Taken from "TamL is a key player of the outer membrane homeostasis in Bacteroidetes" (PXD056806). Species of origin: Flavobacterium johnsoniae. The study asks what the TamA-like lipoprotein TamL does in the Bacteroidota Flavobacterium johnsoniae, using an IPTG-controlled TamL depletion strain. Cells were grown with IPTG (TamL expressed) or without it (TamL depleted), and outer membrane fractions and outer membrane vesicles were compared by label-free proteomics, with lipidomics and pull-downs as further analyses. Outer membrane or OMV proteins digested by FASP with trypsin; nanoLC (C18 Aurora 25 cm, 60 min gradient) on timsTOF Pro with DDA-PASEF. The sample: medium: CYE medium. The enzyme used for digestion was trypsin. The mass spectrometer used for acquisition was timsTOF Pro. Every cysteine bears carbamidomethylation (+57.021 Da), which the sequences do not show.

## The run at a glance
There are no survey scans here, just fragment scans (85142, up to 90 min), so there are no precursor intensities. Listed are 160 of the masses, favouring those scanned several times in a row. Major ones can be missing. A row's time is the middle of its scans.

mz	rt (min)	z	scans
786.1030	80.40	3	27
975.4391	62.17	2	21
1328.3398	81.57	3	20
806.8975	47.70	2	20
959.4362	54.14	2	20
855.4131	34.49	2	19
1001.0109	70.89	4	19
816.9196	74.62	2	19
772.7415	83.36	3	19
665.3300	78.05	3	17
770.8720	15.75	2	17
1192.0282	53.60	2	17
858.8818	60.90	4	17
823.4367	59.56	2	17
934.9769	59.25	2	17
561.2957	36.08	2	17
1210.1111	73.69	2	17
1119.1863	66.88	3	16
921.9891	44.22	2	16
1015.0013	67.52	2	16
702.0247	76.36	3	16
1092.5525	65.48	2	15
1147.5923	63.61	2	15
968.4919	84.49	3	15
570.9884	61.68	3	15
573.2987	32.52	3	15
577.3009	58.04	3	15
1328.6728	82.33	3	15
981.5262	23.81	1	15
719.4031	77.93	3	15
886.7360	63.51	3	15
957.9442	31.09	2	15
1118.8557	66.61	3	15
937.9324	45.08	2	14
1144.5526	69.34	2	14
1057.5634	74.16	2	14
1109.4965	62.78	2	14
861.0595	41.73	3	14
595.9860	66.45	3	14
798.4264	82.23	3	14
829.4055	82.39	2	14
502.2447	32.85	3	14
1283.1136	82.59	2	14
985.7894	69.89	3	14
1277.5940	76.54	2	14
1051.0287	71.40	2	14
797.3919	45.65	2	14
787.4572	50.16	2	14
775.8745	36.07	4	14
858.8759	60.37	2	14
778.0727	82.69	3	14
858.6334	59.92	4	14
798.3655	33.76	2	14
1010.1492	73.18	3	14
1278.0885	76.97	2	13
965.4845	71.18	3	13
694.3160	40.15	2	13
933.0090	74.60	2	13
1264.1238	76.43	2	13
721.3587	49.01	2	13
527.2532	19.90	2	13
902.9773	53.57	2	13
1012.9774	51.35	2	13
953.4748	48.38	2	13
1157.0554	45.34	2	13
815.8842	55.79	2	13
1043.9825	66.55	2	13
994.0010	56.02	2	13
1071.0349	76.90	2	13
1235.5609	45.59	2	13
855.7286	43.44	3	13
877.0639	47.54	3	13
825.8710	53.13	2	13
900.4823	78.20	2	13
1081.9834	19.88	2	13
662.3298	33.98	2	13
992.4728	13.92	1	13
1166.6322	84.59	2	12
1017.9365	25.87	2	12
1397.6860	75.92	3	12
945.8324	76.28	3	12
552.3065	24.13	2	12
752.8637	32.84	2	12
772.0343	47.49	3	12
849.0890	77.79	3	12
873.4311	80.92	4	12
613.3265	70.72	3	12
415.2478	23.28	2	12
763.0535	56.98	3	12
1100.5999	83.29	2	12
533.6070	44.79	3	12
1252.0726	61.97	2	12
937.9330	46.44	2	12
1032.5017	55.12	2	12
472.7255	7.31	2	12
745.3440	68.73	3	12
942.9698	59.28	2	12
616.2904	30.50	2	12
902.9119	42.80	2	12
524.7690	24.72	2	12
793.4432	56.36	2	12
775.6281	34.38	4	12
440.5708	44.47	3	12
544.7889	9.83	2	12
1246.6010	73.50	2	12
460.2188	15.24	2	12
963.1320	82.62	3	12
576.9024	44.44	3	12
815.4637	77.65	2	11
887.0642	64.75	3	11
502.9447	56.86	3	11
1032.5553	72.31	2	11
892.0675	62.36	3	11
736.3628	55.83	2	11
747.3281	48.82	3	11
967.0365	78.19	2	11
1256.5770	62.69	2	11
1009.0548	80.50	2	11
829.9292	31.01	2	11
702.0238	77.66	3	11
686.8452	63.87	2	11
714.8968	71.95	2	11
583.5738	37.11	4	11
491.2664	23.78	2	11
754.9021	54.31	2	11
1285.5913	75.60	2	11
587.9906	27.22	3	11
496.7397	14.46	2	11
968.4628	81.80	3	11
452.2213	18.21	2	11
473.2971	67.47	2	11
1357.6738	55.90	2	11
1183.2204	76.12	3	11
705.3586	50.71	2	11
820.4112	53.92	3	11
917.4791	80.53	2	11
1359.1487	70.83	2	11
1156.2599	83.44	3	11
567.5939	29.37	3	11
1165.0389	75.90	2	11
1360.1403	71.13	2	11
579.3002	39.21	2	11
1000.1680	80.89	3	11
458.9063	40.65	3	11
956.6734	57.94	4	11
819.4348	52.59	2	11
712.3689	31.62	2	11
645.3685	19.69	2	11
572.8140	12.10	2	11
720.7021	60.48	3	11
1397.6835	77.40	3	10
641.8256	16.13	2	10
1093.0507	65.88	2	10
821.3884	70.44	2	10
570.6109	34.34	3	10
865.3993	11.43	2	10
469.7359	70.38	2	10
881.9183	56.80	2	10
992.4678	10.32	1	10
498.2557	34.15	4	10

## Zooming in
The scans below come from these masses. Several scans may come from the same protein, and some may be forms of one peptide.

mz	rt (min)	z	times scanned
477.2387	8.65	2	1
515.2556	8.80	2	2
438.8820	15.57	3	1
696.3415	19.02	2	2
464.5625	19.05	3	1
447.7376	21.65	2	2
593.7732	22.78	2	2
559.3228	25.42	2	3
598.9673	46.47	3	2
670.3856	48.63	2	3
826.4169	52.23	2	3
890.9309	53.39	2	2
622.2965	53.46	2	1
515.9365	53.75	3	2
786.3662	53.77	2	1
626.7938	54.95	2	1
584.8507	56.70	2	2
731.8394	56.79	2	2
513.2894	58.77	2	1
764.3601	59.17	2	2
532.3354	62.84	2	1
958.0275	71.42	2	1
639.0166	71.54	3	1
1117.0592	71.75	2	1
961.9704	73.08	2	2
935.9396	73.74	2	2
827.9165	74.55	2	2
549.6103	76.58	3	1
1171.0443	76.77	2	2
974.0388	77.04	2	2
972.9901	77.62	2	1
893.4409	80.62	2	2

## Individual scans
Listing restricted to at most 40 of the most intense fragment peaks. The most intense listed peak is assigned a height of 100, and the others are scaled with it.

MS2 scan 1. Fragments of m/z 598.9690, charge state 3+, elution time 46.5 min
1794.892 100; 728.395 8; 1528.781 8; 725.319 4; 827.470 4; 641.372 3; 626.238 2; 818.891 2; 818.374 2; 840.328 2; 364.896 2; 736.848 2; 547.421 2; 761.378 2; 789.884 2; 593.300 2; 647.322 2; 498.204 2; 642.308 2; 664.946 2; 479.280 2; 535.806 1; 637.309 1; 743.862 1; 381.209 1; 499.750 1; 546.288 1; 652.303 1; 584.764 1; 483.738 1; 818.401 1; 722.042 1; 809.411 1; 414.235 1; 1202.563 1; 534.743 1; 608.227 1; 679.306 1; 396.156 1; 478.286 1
Annotation: 381.21 = y3, 641.37 = y5, 728.40 = y6, 827.47 = y7, 414.24 = y7(2+), 478.29 = y8(2+), 535.81 = y9(2+), 1528.78 = y13, 396.16 = b3, 626.24 = b5, 725.32 = b6, 840.33 = b7, 608.23 = b5-H2O, 642.31 = b11-H2O(2+), 593.30 = p-NH3(3+), 1794.89 = p
Possible peptides:
1. HEEETVDKVSFIAYK, near certain, 99%
Source protein: Membrane protein insertase YidC (yidC, A5FHA5)

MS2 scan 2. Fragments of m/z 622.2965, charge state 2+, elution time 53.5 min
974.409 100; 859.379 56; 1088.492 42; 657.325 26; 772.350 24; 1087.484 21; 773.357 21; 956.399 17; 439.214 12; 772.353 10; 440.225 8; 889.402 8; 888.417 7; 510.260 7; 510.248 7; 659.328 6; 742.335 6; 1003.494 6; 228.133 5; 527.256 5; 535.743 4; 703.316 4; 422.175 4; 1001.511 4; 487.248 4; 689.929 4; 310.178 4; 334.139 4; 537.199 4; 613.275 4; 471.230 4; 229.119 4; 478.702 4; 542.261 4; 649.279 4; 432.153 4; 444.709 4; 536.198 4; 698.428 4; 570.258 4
Annotation: 439.21 = y3, 510.26 = y4, 657.33 = y5, 772.35 = y6, 859.38 = y7, 974.41 = y8, 1087.48 = y9, 956.40 = y8-H2O, 478.70 = y8-H2O(2+), 535.74 = y9-NH3(2+), 229.12 = internal LD, 334.14 = internal DFA, 773.36 = y6 13C
Possible peptides:
1. GVLDSDFAYEK, near certain, 99%
Source protein: CarboxypepD_reg-like domain-containing protein (SAMN05444388_101465, A0A1M5GLI3)

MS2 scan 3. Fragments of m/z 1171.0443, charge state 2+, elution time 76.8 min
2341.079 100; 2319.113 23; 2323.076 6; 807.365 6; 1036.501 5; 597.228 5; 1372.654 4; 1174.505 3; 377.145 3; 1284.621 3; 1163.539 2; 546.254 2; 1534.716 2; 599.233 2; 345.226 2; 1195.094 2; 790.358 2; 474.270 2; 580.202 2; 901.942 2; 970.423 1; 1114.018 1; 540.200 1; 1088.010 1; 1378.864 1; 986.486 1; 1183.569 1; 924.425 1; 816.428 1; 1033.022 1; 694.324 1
Annotation: 345.23 = y3, 474.27 = y4, 816.43 = y7, 1036.50 = y9, 1183.57 = y10, 1284.62 = y11, 1534.72 = y13, 1114.02 = y19(2+), 377.15 = b3, 540.20 = b4, 597.23 = b5, 807.37 = b7, 970.42 = b8, 580.20 = b5-NH3, 2341.08 = p
Possible peptides:
1. NFDYGPIYSTFGYNEVEGLR, near certain, 99%
Source protein: CarboxypepD_reg-like domain-containing protein (SAMN05444388_101465, A0A1M5GLI3)

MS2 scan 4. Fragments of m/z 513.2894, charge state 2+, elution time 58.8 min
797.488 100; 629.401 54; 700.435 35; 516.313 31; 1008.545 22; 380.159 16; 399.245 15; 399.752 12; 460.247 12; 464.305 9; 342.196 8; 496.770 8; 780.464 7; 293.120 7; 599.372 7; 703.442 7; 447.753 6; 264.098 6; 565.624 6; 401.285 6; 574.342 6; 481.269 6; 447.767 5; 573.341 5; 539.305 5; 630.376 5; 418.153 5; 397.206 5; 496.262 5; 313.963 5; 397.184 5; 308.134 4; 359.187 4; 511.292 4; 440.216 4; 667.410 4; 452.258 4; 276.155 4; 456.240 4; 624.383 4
Annotation: 401.29 = y3, 516.31 = y4, 629.40 = y5, 700.44 = y6, 797.49 = y7, 399.25 = y7(2+), 397.18 = b4, 780.46 = y7-NH3, 447.75 = y8-NH3(2+), 308.13 = b3-H2O, 380.16 = b4-NH3, 397.21 = internal PALD
Possible peptides:
1. NNPALDILR, near certain, 99%
Source protein: CarboxypepD_reg-like domain-containing protein (SAMN05444388_101465, A0A1M5GLI3)

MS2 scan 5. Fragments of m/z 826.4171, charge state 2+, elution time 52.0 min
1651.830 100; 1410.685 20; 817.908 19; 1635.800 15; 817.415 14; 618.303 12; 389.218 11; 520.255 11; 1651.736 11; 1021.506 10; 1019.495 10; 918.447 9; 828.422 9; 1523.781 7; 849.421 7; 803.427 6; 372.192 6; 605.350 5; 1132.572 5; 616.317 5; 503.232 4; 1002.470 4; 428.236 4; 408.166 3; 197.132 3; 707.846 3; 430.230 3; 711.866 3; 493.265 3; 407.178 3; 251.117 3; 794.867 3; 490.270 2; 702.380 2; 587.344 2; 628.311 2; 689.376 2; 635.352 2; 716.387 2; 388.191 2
Annotation: 618.30 = y5, 803.43 = y7, 918.45 = y8, 1019.50 = y9, 1132.57 = y10, 1410.69 = y12, 1523.78 = y13, 389.22 = b3, 520.26 = b4, 849.42 = b7, 1002.47 = y9-NH3, 372.19 = b3-NH3, 503.23 = b4-NH3, 616.32 = b5-NH3, 716.39 = b6-H2O, 817.42 = p-H2O(2+), 817.91 = p-NH3(2+), 1651.83 = p
Possible peptides:
1. QIFMITDGKPSCVR, near certain, 99%
Source protein: von Willebrand factor type A domain-containing protein (SAMN05444388_10793, A0A1M5QP23)

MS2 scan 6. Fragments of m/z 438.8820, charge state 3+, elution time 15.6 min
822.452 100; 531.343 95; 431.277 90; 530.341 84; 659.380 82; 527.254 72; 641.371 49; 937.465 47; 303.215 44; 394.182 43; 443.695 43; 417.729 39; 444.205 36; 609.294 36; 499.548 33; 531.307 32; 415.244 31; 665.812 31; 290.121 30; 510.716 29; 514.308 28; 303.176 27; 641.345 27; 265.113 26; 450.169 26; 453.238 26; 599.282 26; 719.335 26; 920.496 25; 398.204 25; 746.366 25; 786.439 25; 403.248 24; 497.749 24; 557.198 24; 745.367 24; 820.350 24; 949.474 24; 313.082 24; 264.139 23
Annotation: 303.22 = y2, 431.28 = y3, 530.34 = y4, 659.38 = y5, 822.45 = y6, 937.47 = y7, 641.37 = y5-H2O, 599.28 = y9-H2O(2+)
Possible peptides:
1. VYDDYEVQRK, near certain, 99%
Source protein: Uncharacterized protein (SAMN05444388_102314, A0A1M5J024)

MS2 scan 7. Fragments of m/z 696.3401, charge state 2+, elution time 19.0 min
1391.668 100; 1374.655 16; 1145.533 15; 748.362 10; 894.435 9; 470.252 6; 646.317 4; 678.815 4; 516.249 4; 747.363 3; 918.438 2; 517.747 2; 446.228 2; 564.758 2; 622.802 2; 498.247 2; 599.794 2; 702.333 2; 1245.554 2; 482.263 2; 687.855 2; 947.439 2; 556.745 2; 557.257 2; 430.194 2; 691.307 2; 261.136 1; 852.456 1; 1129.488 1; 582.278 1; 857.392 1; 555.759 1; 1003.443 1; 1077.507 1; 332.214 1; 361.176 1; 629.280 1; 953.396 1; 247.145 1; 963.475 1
Annotation: 446.23 = y4, 646.32 = y6, 747.36 = y7, 894.44 = y8, 516.25 = y9(2+), 1145.53 = y10, 622.80 = y11(2+), 247.15 = b2, 498.25 = b4, 1245.55 = b11, 629.28 = y6-NH3, 564.76 = y10-NH3(2+), 857.39 = b7-H2O, 470.25 = a4, 1391.67 = p
Possible peptides:
1. FVNHFTEANQGK, near certain, 99%
Source protein: von Willebrand factor type A domain-containing protein (SAMN05444388_10793, A0A1M5QP23)

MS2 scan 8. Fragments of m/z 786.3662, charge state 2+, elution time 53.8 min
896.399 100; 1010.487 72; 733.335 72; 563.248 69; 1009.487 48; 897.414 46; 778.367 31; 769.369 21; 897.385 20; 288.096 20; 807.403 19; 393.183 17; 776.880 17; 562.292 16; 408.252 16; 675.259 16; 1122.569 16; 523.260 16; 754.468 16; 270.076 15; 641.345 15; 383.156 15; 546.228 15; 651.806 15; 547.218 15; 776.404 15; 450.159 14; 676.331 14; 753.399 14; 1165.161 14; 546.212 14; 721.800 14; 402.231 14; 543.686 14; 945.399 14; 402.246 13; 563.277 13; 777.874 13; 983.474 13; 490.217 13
Annotation: 402.23 = y4, 733.34 = y7, 896.40 = y8, 1009.49 = y9, 1122.57 = y10, 450.16 = b4, 563.25 = b5, 676.33 = b6, 270.08 = b3-NH3, 546.21 = b5-NH3
Possible peptides:
1. NGDYLLYDTDPASK, very likely, 90%
Source protein: Knr4/Smi1-like domain-containing protein (Fjoh_4614, A5FAZ7)

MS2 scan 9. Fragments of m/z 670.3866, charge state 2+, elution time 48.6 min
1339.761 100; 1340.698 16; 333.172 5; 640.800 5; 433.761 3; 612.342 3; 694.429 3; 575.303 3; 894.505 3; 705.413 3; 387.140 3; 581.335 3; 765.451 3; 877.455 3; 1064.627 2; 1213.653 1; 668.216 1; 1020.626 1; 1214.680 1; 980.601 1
Annotation: 333.17 = y3, 575.30 = y5, 581.34 = b5, 694.43 = b6, 765.45 = b7, 894.51 = b8, 1064.63 = b10, 612.34 = y11-NH3(2+), 1339.76 = p
Possible peptides:
1. VLRPDIAELGEK, near certain, 99%
Source protein: Membrane protein insertase YidC (yidC, A5FHA5)

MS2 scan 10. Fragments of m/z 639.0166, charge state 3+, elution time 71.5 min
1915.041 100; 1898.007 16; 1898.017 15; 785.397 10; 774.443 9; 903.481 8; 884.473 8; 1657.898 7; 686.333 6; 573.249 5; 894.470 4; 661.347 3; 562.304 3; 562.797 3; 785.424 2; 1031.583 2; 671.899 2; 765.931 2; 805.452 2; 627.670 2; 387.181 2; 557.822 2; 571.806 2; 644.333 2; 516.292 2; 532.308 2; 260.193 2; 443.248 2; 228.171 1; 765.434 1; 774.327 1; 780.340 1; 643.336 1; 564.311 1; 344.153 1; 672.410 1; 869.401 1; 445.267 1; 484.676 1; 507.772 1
Annotation: 532.31 = y5, 661.35 = y6, 774.44 = y7, 903.48 = y8, 1031.58 = y9, 516.29 = y9(2+), 671.90 = y12(2+), 1657.90 = y15, 387.18 = b3, 573.25 = b5, 686.33 = b6, 785.40 = b7, 884.47 = b8, 643.34 = y6-H2O, 644.33 = y6-NH3, 507.77 = y9-NH3(2+), 562.30 = b10-H2O(2+), 562.80 = b10-NH3(2+), 1915.04 = p, 443.25 = internal IESL
Possible peptides:
1. KEEADLVVKEIESLGQK, near certain, 99%
Source protein: Short-chain dehydrogenase/reductase SDR (Fjoh_4280, A5FBX9)

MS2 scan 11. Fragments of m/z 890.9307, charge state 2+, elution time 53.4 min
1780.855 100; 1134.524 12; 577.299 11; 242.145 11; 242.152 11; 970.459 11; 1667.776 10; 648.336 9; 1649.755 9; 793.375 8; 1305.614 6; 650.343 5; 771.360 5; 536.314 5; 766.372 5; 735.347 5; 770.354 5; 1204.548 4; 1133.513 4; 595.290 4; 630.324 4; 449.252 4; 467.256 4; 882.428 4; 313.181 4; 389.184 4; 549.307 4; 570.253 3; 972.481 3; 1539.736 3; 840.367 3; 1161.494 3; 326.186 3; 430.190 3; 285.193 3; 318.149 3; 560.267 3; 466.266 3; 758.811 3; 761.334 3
Annotation: 536.31 = y4, 766.37 = y6, 970.46 = y8, 1133.51 = y9, 1204.55 = y10, 1305.61 = y11, 1539.74 = y13, 770.35 = y13(2+), 1667.78 = y14, 242.15 = b2, 313.18 = b3, 577.30 = b5, 648.34 = b6, 1649.76 = y14-H2O, 560.27 = b5-NH3, 630.32 = b6-H2O, 793.38 = b7-H2O, 735.35 = b13-H2O(2+), 285.19 = a3, 549.31 = a5, 882.43 = p-NH3(2+), 1780.86 = p
Possible peptides:
1. LQAYTAYGFDDNKFK, near certain, 99%
Source protein: CarboxypepD_reg-like domain-containing protein (SAMN05444388_101465, A0A1M5GLI3)

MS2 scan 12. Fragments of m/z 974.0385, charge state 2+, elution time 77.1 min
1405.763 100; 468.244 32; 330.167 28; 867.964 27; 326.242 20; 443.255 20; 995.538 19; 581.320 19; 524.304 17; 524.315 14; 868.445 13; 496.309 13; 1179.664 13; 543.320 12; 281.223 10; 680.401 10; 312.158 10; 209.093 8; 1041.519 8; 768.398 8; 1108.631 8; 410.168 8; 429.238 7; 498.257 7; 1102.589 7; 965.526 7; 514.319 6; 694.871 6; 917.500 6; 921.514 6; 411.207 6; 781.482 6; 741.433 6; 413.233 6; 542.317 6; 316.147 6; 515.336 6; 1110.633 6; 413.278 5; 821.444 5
Annotation: 468.24 = y4, 581.32 = y5, 680.40 = y6, 995.54 = y9, 1108.63 = y10, 1179.66 = y11, 1405.76 = y13, 867.96 = y16(2+), 917.50 = y17(2+), 326.24 = b3, 413.28 = b4, 542.32 = b5, 694.87 = y13-NH3(2+), 524.30 = b5-H2O, 821.44 = b8-H2O, 965.53 = p-NH3(2+), 312.16 = internal LSE-H2O, 330.17 = internal LSE, 429.24 = internal VLSE, 498.26 = internal PEALS
Possible peptides:
1. IVLSEPEALSEVVIYTGK, near certain, 99%
Source protein: CarboxypepD_reg-like domain-containing protein (SAMN05444388_101465, A0A1M5GLI3)

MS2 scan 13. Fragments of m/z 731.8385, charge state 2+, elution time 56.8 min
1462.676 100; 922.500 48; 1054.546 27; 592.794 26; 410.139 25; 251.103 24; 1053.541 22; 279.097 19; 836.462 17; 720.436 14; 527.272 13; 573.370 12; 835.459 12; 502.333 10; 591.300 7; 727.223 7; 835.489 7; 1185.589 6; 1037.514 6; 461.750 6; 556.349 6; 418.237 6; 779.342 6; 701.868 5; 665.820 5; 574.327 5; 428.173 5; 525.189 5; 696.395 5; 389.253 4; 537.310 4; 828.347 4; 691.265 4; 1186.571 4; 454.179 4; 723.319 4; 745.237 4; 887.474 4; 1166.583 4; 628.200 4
Annotation: 389.25 = y3, 502.33 = y4, 573.37 = y5, 720.44 = y6, 835.46 = y7, 418.24 = y7(2+), 922.50 = y8, 461.75 = y8(2+), 1053.54 = y9, 527.27 = y9(2+), 592.79 = y10(2+), 279.10 = b2, 410.14 = b3, 628.20 = b5, 556.35 = y5-NH3, 1166.58 = y10-H2O, 665.82 = y11-NH3(2+), 251.10 = a2, 723.32 = p-NH3(2+), 1462.68 = p, 1054.55 = y9 13C
Possible peptides:
1. DYMMSDFALNKK, near certain, 99%
Source protein: CarboxypepD_reg-like domain-containing protein (SAMN05444388_101465, A0A1M5GLI3)

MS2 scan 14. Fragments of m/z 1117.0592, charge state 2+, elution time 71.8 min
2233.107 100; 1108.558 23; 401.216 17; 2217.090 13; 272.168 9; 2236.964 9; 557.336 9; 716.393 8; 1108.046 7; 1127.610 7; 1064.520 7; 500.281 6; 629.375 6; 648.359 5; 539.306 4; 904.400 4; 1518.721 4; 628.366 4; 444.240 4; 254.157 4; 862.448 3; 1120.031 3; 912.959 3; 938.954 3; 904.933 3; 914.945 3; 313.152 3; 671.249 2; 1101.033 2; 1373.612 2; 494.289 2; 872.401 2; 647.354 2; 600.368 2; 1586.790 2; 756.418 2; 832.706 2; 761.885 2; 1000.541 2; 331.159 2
Annotation: 272.17 = y2, 401.22 = y3, 500.28 = y4, 647.35 = y5, 862.45 = y7, 1518.72 = y13, 938.95 = y17(2+), 444.24 = b5, 557.34 = b6, 628.37 = b7, 1127.61 = b12, 1586.79 = b16, 1108.05 = p-H2O(2+), 1108.56 = p-NH3(2+), 2233.11 = p
Possible peptides:
1. GSVISLASGNLQDENTFVEPR, near certain, 99%
Source protein: non-reducing end alpha-L-arabinofuranosidase (Fjoh_3113, A5FF88)

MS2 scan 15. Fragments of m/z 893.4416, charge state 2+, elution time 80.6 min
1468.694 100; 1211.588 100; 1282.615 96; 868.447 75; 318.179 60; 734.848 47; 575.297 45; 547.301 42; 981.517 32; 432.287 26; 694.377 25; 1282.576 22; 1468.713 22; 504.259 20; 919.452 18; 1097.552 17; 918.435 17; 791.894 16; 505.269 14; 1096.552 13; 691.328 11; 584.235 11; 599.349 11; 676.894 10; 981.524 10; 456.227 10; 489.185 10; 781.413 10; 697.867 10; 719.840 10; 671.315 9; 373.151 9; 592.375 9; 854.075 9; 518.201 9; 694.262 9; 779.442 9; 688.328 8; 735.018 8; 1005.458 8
Annotation: 432.29 = y4, 547.30 = y5, 694.38 = y6, 781.41 = y7, 868.45 = y8, 981.52 = y9, 1096.55 = y10, 1211.59 = y11, 1282.62 = y12, 1468.69 = y13, 734.85 = y13(2+), 318.18 = b3, 504.26 = b4, 575.30 = b5, 918.44 = b8, 1005.46 = b9, 373.15 = internal WAD, 1097.55 = y10 13C
Possible peptides:
1. GFLWADDLSSFDSVVK, near certain, 99%
Source protein: Membrane protein insertase YidC (yidC, A5FHA5)

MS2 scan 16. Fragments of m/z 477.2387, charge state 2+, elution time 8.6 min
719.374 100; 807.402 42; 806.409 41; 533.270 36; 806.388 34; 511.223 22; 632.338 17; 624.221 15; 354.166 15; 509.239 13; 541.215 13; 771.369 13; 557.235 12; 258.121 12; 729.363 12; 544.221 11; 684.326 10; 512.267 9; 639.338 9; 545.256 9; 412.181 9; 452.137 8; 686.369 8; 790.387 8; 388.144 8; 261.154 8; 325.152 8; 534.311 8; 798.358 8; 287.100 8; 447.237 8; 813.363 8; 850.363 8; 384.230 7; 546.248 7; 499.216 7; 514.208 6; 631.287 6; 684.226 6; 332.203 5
Annotation: 261.15 = y2, 533.27 = y5, 632.34 = y6, 719.37 = y7, 806.41 = y8
Possible peptides:
1. FSSVSNANK, near certain, 99%
Source protein: Butirosin biosynthesis protein H, N-terminal (SAMN05444388_101851, A0A1M6PZD4)

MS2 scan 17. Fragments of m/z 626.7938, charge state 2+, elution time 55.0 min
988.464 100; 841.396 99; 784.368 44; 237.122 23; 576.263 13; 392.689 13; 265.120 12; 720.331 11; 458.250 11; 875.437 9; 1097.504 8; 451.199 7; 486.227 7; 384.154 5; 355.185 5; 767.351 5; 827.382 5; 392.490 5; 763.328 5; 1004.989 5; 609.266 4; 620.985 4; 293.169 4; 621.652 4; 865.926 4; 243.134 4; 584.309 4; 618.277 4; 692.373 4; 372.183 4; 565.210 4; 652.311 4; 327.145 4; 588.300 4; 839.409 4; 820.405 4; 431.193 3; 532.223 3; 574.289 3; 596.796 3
Annotation: 458.25 = y3, 784.37 = y6, 392.69 = y6(2+), 841.40 = y7, 988.46 = y8, 576.26 = y9(2+), 265.12 = b2, 767.35 = y6-NH3, 486.23 = y8-NH3(2+), 451.20 = b4-H2O, 237.12 = a2, 618.28 = p-NH3(2+)
Possible peptides:
1. TYFGPNDPWR, near certain, 99%
Source protein: CarboxypepD_reg-like domain-containing protein (SAMN05444388_101465, A0A1M5GLI3)

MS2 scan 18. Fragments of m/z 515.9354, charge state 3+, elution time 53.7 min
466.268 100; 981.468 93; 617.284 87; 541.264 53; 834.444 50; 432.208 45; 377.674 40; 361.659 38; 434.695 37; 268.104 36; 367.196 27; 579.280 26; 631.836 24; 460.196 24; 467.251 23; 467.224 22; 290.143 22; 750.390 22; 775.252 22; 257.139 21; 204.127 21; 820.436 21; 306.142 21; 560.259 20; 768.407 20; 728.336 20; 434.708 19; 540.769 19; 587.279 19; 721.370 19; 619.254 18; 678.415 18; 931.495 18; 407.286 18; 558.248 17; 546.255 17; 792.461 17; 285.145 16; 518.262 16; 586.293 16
Annotation: 367.20 = y3, 466.27 = y4, 678.42 = y6, 792.46 = y7, 432.21 = b3, 546.26 = b4, 617.28 = b5, 377.67 = b6(2+), 434.70 = b7(2+), 981.47 = b8, 540.77 = b9(2+), 257.14 = a2
Possible peptides:
1. FHFNAHNLVVYGK, near certain, 99%
Source protein: Butirosin biosynthesis protein H, N-terminal (SAMN05444388_101851, A0A1M6PZD4)

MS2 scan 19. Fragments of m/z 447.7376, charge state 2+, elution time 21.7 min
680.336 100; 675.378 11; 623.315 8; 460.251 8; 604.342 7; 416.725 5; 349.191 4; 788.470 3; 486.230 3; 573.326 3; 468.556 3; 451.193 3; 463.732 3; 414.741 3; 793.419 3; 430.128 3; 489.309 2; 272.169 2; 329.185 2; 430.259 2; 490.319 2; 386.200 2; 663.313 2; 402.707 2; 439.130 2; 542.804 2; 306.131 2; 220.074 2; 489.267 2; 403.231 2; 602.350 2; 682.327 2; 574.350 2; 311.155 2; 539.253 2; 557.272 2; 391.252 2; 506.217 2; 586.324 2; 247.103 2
Annotation: 403.23 = y3, 460.25 = y4, 623.32 = y5, 680.34 = y6, 793.42 = y7, 386.20 = y3-NH3, 663.31 = y6-NH3
Possible peptides:
1. TIGYGVER, near certain, 99%
Source protein: CarboxypepD_reg-like domain-containing protein (SAMN05444388_101465, A0A1M5GLI3)

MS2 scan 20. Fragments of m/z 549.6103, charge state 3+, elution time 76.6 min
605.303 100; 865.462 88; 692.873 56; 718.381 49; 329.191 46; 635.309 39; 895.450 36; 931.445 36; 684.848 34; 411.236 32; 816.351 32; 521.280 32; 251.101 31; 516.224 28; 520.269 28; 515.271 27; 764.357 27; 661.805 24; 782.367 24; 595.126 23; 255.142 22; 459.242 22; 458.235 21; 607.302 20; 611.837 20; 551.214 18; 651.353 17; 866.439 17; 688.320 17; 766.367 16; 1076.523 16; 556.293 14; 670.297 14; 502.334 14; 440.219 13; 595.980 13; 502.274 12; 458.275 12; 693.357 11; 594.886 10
Annotation: 329.19 = y3, 458.24 = y4, 605.30 = y5, 718.38 = y6, 865.46 = y7, 692.87 = y11(2+), 782.37 = b6, 688.32 = b11(2+), 255.14 = y2-NH3, 440.22 = y4-H2O, 764.36 = b6-H2O, 502.33 = internal KLFI
Possible peptides:
1. FDYDKLFIFEGPR, near certain, 99%
Source protein: Hypothetical lipoprotein (Fjoh_3705, A5FDK5)

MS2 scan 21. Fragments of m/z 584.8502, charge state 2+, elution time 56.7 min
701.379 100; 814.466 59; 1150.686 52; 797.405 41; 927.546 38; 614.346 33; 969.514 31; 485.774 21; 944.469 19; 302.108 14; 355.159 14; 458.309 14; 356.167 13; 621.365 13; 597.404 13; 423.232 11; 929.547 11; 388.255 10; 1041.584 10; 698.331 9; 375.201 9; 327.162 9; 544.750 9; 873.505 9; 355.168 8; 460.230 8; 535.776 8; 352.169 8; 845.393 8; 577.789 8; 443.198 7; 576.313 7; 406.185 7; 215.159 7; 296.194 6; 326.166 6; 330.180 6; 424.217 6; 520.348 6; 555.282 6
Annotation: 388.26 = y3, 614.35 = y5, 701.38 = y6, 814.47 = y7, 927.55 = y8, 355.16 = internal PEQ
Possible peptides:
1. QIIISPEQIK, toss-up, 50%
2. QILISPEQIK, toss-up, 50%
Leucine and isoleucine cannot be told apart here.
Source protein: Hypothetical lipoprotein (Fjoh_2151, A5FHZ5)

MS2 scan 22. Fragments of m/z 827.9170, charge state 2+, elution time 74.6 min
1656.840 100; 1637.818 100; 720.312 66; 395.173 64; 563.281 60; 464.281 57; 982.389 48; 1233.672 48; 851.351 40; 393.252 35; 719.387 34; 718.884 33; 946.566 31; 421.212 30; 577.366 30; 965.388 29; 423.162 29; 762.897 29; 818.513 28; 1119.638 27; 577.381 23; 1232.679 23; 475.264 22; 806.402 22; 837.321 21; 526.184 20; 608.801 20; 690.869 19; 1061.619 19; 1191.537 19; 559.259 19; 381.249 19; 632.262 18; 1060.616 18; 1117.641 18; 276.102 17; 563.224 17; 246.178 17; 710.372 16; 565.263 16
Annotation: 246.18 = y2, 393.25 = y3, 464.28 = y4, 577.37 = y5, 818.51 = y7, 946.57 = y8, 1060.62 = y9, 1117.64 = y10, 1232.68 = y11, 718.88 = y13(2+), 276.10 = b3, 423.16 = b4, 837.32 = b8, 965.39 = b9, 1191.54 = b11, 710.37 = y13-NH3(2+), 395.17 = a4, 719.39 = y13(2+) 13C, 1061.62 = y9 13C
Possible peptides:
1. MSGFN[Deamidated]GNQQILAFVK, near certain, 99%
Source protein: CarboxypepD_reg-like domain-containing protein (SAMN05444388_101465, A0A1M5GLI3)

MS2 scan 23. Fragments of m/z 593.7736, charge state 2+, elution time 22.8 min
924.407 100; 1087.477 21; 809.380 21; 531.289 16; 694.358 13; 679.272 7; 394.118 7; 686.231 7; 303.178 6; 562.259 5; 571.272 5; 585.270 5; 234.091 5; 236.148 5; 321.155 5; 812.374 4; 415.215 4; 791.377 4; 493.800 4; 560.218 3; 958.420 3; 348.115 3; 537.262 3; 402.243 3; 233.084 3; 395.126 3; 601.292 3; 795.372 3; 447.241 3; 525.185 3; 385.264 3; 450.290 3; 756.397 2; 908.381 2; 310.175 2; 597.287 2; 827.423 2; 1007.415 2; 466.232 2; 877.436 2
Relative to scan 6, the neutral mass is about 128.09 Da lighter. Shifted by that mass: that scan's y3 to 303.18 (y2 here), y4 to 402.24 (y3 here), y5 to 531.29 (y4 here), y6 to 694.36 (y5 here), y7 to 809.38 (y6 here).
Annotation: 303.18 = y2, 402.24 = y3, 531.29 = y4, 694.36 = y5, 809.38 = y6, 924.41 = y7, 1087.48 = y8, 791.38 = y6-H2O
Possible peptides:
1. VYDDYEVQR, near certain, 99%
Source protein: Uncharacterized protein (SAMN05444388_102314, A0A1M5J024)

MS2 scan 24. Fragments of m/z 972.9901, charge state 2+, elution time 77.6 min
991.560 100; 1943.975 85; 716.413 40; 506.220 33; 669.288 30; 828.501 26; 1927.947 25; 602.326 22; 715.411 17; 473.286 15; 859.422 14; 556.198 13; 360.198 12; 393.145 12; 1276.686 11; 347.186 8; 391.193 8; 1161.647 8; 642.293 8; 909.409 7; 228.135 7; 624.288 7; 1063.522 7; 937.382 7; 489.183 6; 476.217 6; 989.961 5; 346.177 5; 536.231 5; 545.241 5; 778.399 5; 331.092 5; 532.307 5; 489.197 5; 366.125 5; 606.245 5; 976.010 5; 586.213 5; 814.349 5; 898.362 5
Annotation: no ion series assigned
Possible peptides: no peptide assigned
Seems to contain ions of: LNYDYNGIYLLELNAR [z=2] - 228.14 = b2, 360.20 = y3, 473.29 = y4, 602.33 = y5, 669.29 = b5, 715.41 = y6, 991.56 = y8

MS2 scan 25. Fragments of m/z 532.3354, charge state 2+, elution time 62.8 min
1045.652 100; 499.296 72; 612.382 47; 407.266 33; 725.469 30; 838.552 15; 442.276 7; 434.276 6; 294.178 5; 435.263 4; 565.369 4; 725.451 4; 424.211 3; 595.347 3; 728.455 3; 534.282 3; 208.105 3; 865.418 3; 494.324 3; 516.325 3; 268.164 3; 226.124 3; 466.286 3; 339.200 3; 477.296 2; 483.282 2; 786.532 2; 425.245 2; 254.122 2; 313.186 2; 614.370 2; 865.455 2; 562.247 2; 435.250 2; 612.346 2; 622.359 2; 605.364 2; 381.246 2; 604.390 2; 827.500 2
Annotation: 442.28 = y4, 499.30 = y5, 612.38 = y6, 725.47 = y7, 838.55 = y8, 339.20 = b3, 565.37 = b5, 425.25 = y4-NH3, 595.35 = y6-NH3, 208.11 = b2-H2O, 434.28 = b4-H2O, 435.26 = b4-NH3, 605.36 = b6-NH3, 268.16 = internal IGP, 381.25 = internal IIGP
Possible peptides:
1. QPIIIGPLGR, near certain, 99%
Source protein: CarboxypepD_reg-like domain-containing protein (SAMN05444388_101465, A0A1M5GLI3)

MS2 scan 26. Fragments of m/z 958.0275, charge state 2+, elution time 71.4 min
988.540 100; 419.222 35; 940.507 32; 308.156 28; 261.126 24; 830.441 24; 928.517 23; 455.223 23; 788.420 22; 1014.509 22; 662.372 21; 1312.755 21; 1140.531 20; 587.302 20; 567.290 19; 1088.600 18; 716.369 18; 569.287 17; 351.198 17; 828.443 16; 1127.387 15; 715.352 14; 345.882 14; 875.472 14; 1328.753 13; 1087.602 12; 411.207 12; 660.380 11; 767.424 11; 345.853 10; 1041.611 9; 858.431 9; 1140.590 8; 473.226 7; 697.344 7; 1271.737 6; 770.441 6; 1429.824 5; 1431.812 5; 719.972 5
Annotation: 419.22 = y4, 660.38 = y6, 788.42 = y7, 875.47 = y8, 988.54 = y9, 1087.60 = y10, 1271.74 = y12, 1328.75 = y13, 1429.82 = y14, 587.30 = b6, 715.35 = b8, 828.44 = b9, 858.43 = y8-NH3, 569.29 = b6-H2O, 697.34 = b8-H2O
Possible peptides:
1. AAELTTGALVISQIQQSGK, near certain, 99%
Source protein: Thioesterase (SAMN05444388_103175, A0A1M5KQW3)

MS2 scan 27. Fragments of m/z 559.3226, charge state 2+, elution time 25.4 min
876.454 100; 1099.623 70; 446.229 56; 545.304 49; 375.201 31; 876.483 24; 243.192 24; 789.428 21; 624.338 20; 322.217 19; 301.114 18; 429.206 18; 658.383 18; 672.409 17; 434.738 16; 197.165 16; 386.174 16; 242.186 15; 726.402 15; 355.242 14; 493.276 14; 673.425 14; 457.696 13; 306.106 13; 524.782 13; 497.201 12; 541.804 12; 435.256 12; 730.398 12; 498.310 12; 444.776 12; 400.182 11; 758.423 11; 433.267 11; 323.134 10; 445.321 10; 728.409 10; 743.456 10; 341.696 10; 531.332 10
Annotation: 375.20 = y3, 446.23 = y4, 545.30 = y5, 658.38 = y6, 789.43 = y7, 876.45 = y8, 242.19 = b2, 672.41 = b6, 743.46 = b7, 429.21 = y4-NH3
Possible peptides:
1. KISMLVANNK, near certain, 99%
Source protein: Thioesterase (SAMN05444388_103175, A0A1M5KQW3)

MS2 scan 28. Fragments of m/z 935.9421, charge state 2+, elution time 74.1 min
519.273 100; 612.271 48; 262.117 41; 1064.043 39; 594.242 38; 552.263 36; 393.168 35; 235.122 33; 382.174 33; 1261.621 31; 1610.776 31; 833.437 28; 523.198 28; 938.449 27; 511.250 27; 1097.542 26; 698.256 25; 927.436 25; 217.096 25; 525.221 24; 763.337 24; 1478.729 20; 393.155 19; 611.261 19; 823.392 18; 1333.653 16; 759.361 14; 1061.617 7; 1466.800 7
Annotation: 519.27 = y5, 833.44 = y8, 1097.54 = y10, 1478.73 = y13, 262.12 = b2, 393.16 = b3, 611.26 = b5, 523.20 = b4-NH3, 594.24 = b5-NH3, 382.17 = internal FAY
Possible peptides:
1. NFMFAYTYSQVTGDVK, very likely, 90%
Source protein: Type IX secretion system membrane protein PorP/SprF (Fjoh_1677, A5FJB8)

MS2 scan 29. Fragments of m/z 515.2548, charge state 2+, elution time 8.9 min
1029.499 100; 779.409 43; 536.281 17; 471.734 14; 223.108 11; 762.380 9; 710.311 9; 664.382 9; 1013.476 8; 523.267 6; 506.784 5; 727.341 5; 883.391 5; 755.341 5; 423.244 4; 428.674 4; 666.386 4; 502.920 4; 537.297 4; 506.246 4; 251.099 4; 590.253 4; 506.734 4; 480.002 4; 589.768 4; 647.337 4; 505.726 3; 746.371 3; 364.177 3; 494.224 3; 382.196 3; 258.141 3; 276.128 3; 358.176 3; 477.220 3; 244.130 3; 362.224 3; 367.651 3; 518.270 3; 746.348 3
Annotation: 536.28 = y4, 664.38 = y5, 779.41 = y6, 471.73 = y7(2+), 251.10 = b2, 494.22 = b4, 755.34 = b6, 883.39 = b7, 258.14 = y2-NH3, 518.27 = y4-H2O, 762.38 = y6-NH3, 590.25 = b5-H2O, 223.11 = a2, 727.34 = a6, 506.25 = p-H2O(2+), 506.73 = p-NH3(2+), 1029.50 = p
Possible peptides:
1. SYDKNFQK, near certain, 99%
Source protein: Membrane protein insertase YidC (yidC, A5FHA5)

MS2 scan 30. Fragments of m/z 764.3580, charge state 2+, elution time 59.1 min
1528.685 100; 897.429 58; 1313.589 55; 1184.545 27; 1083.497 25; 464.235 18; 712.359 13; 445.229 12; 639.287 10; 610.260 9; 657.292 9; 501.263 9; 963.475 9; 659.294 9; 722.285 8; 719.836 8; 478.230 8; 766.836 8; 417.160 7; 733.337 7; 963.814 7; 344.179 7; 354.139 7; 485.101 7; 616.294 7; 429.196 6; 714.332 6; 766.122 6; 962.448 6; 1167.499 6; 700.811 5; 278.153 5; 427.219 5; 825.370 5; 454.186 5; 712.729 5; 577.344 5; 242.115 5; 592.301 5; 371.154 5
Annotation: 278.15 = y2, 464.24 = y3, 712.36 = y5, 897.43 = y7, 1083.50 = y9, 1184.55 = y10, 1313.59 = y11, 657.29 = y11(2+), 344.18 = b3, 445.23 = b4, 1167.50 = y10-NH3, 427.22 = b4-H2O, 417.16 = internal ETGE
Possible peptides:
1. TIETGEGQTFWMK, near certain, 99%
Source protein: Thioesterase (SAMN05444388_103175, A0A1M5KQW3)

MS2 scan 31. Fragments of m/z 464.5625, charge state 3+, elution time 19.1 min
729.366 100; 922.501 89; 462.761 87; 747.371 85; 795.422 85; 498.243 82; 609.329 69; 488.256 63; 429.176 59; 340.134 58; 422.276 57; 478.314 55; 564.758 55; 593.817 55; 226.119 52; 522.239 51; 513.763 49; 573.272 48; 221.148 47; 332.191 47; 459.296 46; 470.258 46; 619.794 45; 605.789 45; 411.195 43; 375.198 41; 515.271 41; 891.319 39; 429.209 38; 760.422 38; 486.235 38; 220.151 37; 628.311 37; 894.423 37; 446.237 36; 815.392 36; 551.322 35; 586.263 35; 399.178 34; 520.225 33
Same neutral mass as scan 7, at another charge and at about the same time. Recurring here: scan 7's b4, y4, y7 and y8.
Annotation: 332.19 = y3, 446.24 = y4, 747.37 = y7, 894.42 = y8, 573.27 = y10(2+), 498.24 = b4, 429.21 = y4-NH3, 628.31 = y6-H2O, 729.37 = y7-H2O, 564.76 = y10-NH3(2+), 522.24 = b9-NH3(2+), 586.26 = b10-NH3(2+), 399.18 = internal NHF
Possible peptides:
1. FVNHFTEANQGK, very likely, 90%
Source protein: von Willebrand factor type A domain-containing protein (SAMN05444388_10793, A0A1M5QP23)

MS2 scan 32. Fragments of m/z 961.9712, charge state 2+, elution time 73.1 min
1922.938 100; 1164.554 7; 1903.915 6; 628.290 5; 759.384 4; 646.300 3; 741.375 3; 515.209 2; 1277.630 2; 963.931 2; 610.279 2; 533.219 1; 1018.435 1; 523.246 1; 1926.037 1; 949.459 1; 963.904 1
Annotation: no ion series assigned
Possible peptides: unassigned

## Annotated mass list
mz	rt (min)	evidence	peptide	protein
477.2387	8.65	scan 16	FSSVSNANK	Butirosin biosynthesis protein H, N-terminal (A0A1M6PZD4)
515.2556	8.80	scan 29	SYDKNFQK	yidC
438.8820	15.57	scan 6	VYDDYEVQRK	Uncharacterized protein (A0A1M5J024)
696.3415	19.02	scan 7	FVNHFTEANQGK	von Willebrand factor type A domain-containing protein (A0A1M5QP23)
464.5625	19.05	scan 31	FVNHFTEANQGK	von Willebrand factor type A domain-containing protein (A0A1M5QP23)
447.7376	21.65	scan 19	TIGYGVER	CarboxypepD_reg-like domain-containing protein (A0A1M5GLI3)
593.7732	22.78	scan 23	VYDDYEVQR	Uncharacterized protein (A0A1M5J024)
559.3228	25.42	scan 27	KISMLVANNK	Thioesterase (A0A1M5KQW3)
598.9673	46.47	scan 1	HEEETVDKVSFIAYK	yidC
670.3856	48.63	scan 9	VLRPDIAELGEK	yidC
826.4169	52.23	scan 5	QIFMITDGKPSCVR	von Willebrand factor type A domain-containing protein (A0A1M5QP23)
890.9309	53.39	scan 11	LQAYTAYGFDDNKFK	CarboxypepD_reg-like domain-containing protein (A0A1M5GLI3)
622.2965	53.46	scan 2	GVLDSDFAYEK	CarboxypepD_reg-like domain-containing protein (A0A1M5GLI3)
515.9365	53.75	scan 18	FHFNAHNLVVYGK	Butirosin biosynthesis protein H, N-terminal (A0A1M6PZD4)
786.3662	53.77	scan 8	NGDYLLYDTDPASK	Knr4/Smi1-like domain-containing protein (A5FAZ7)
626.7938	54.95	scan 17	TYFGPNDPWR	CarboxypepD_reg-like domain-containing protein (A0A1M5GLI3)
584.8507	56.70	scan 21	QIIISPEQIK (I or L uncertain)	Hypothetical lipoprotein (A5FHZ5)
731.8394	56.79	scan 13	DYMMSDFALNKK	CarboxypepD_reg-like domain-containing protein (A0A1M5GLI3)
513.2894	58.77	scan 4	NNPALDILR	CarboxypepD_reg-like domain-containing protein (A0A1M5GLI3)
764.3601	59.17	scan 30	TIETGEGQTFWMK	Thioesterase (A0A1M5KQW3)
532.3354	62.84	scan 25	QPIIIGPLGR	CarboxypepD_reg-like domain-containing protein (A0A1M5GLI3)
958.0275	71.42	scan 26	AAELTTGALVISQIQQSGK	Thioesterase (A0A1M5KQW3)
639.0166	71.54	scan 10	KEEADLVVKEIESLGQK	Short-chain dehydrogenase/reductase SDR (A5FBX9)
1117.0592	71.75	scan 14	GSVISLASGNLQDENTFVEPR	non-reducing end alpha-L-arabinofuranosidase (A5FF88)
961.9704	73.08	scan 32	unlabelled	-
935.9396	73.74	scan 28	NFMFAYTYSQVTGDVK	Type IX secretion system membrane protein PorP/SprF (A5FJB8)
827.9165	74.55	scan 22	MSGFN[Deamidated]GNQQILAFVK	CarboxypepD_reg-like domain-containing protein (A0A1M5GLI3)
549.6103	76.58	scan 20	FDYDKLFIFEGPR	Hypothetical lipoprotein (A5FDK5)
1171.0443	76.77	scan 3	NFDYGPIYSTFGYNEVEGLR	CarboxypepD_reg-like domain-containing protein (A0A1M5GLI3)
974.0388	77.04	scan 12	IVLSEPEALSEVVIYTGK	CarboxypepD_reg-like domain-containing protein (A0A1M5GLI3)
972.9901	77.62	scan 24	unlabelled	-
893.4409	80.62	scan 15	GFLWADDLSSFDSVVK	yidC

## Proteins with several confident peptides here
- Scans 1, 9, 15 and 29: 4 peptides of Membrane protein insertase YidC (yidC, A5FHA5). These scans cover residues 262-276, 345-352, 415-426 and 480-495 of its 636 residues.
- Scans 2, 3, 4, 11, 12, 13, 17, 19, 22 and 25: 10 peptides of CarboxypepD_reg-like domain-containing protein (SAMN05444388_101465, A0A1M5GLI3). These scans cover residues 102-119, 124-132, 224-238, 351-362, 456-475, 482-506, 638-645, 665-675 and 682-691 of its 841 residues.
- Scans 5, 7 and 31: 2 peptides of von Willebrand factor type A domain-containing protein (SAMN05444388_10793, A0A1M5QP23). These scans cover residues 273-286 and 335-346 of its 372 residues.
- Scans 6 and 23: 2 peptides of Uncharacterized protein (SAMN05444388_102314, A0A1M5J024). These scans cover residues 72-81 of its 174 residues.
- Scans 16 and 18: 2 peptides of Butirosin biosynthesis protein H, N-terminal (SAMN05444388_101851, A0A1M6PZD4). These scans cover residues 83-91 and 121-133 of its 332 residues.
- Scans 26, 27 and 30: 3 peptides of Thioesterase (SAMN05444388_103175, A0A1M5KQW3). These scans cover residues 59-87 and 115-127 of its 150 residues.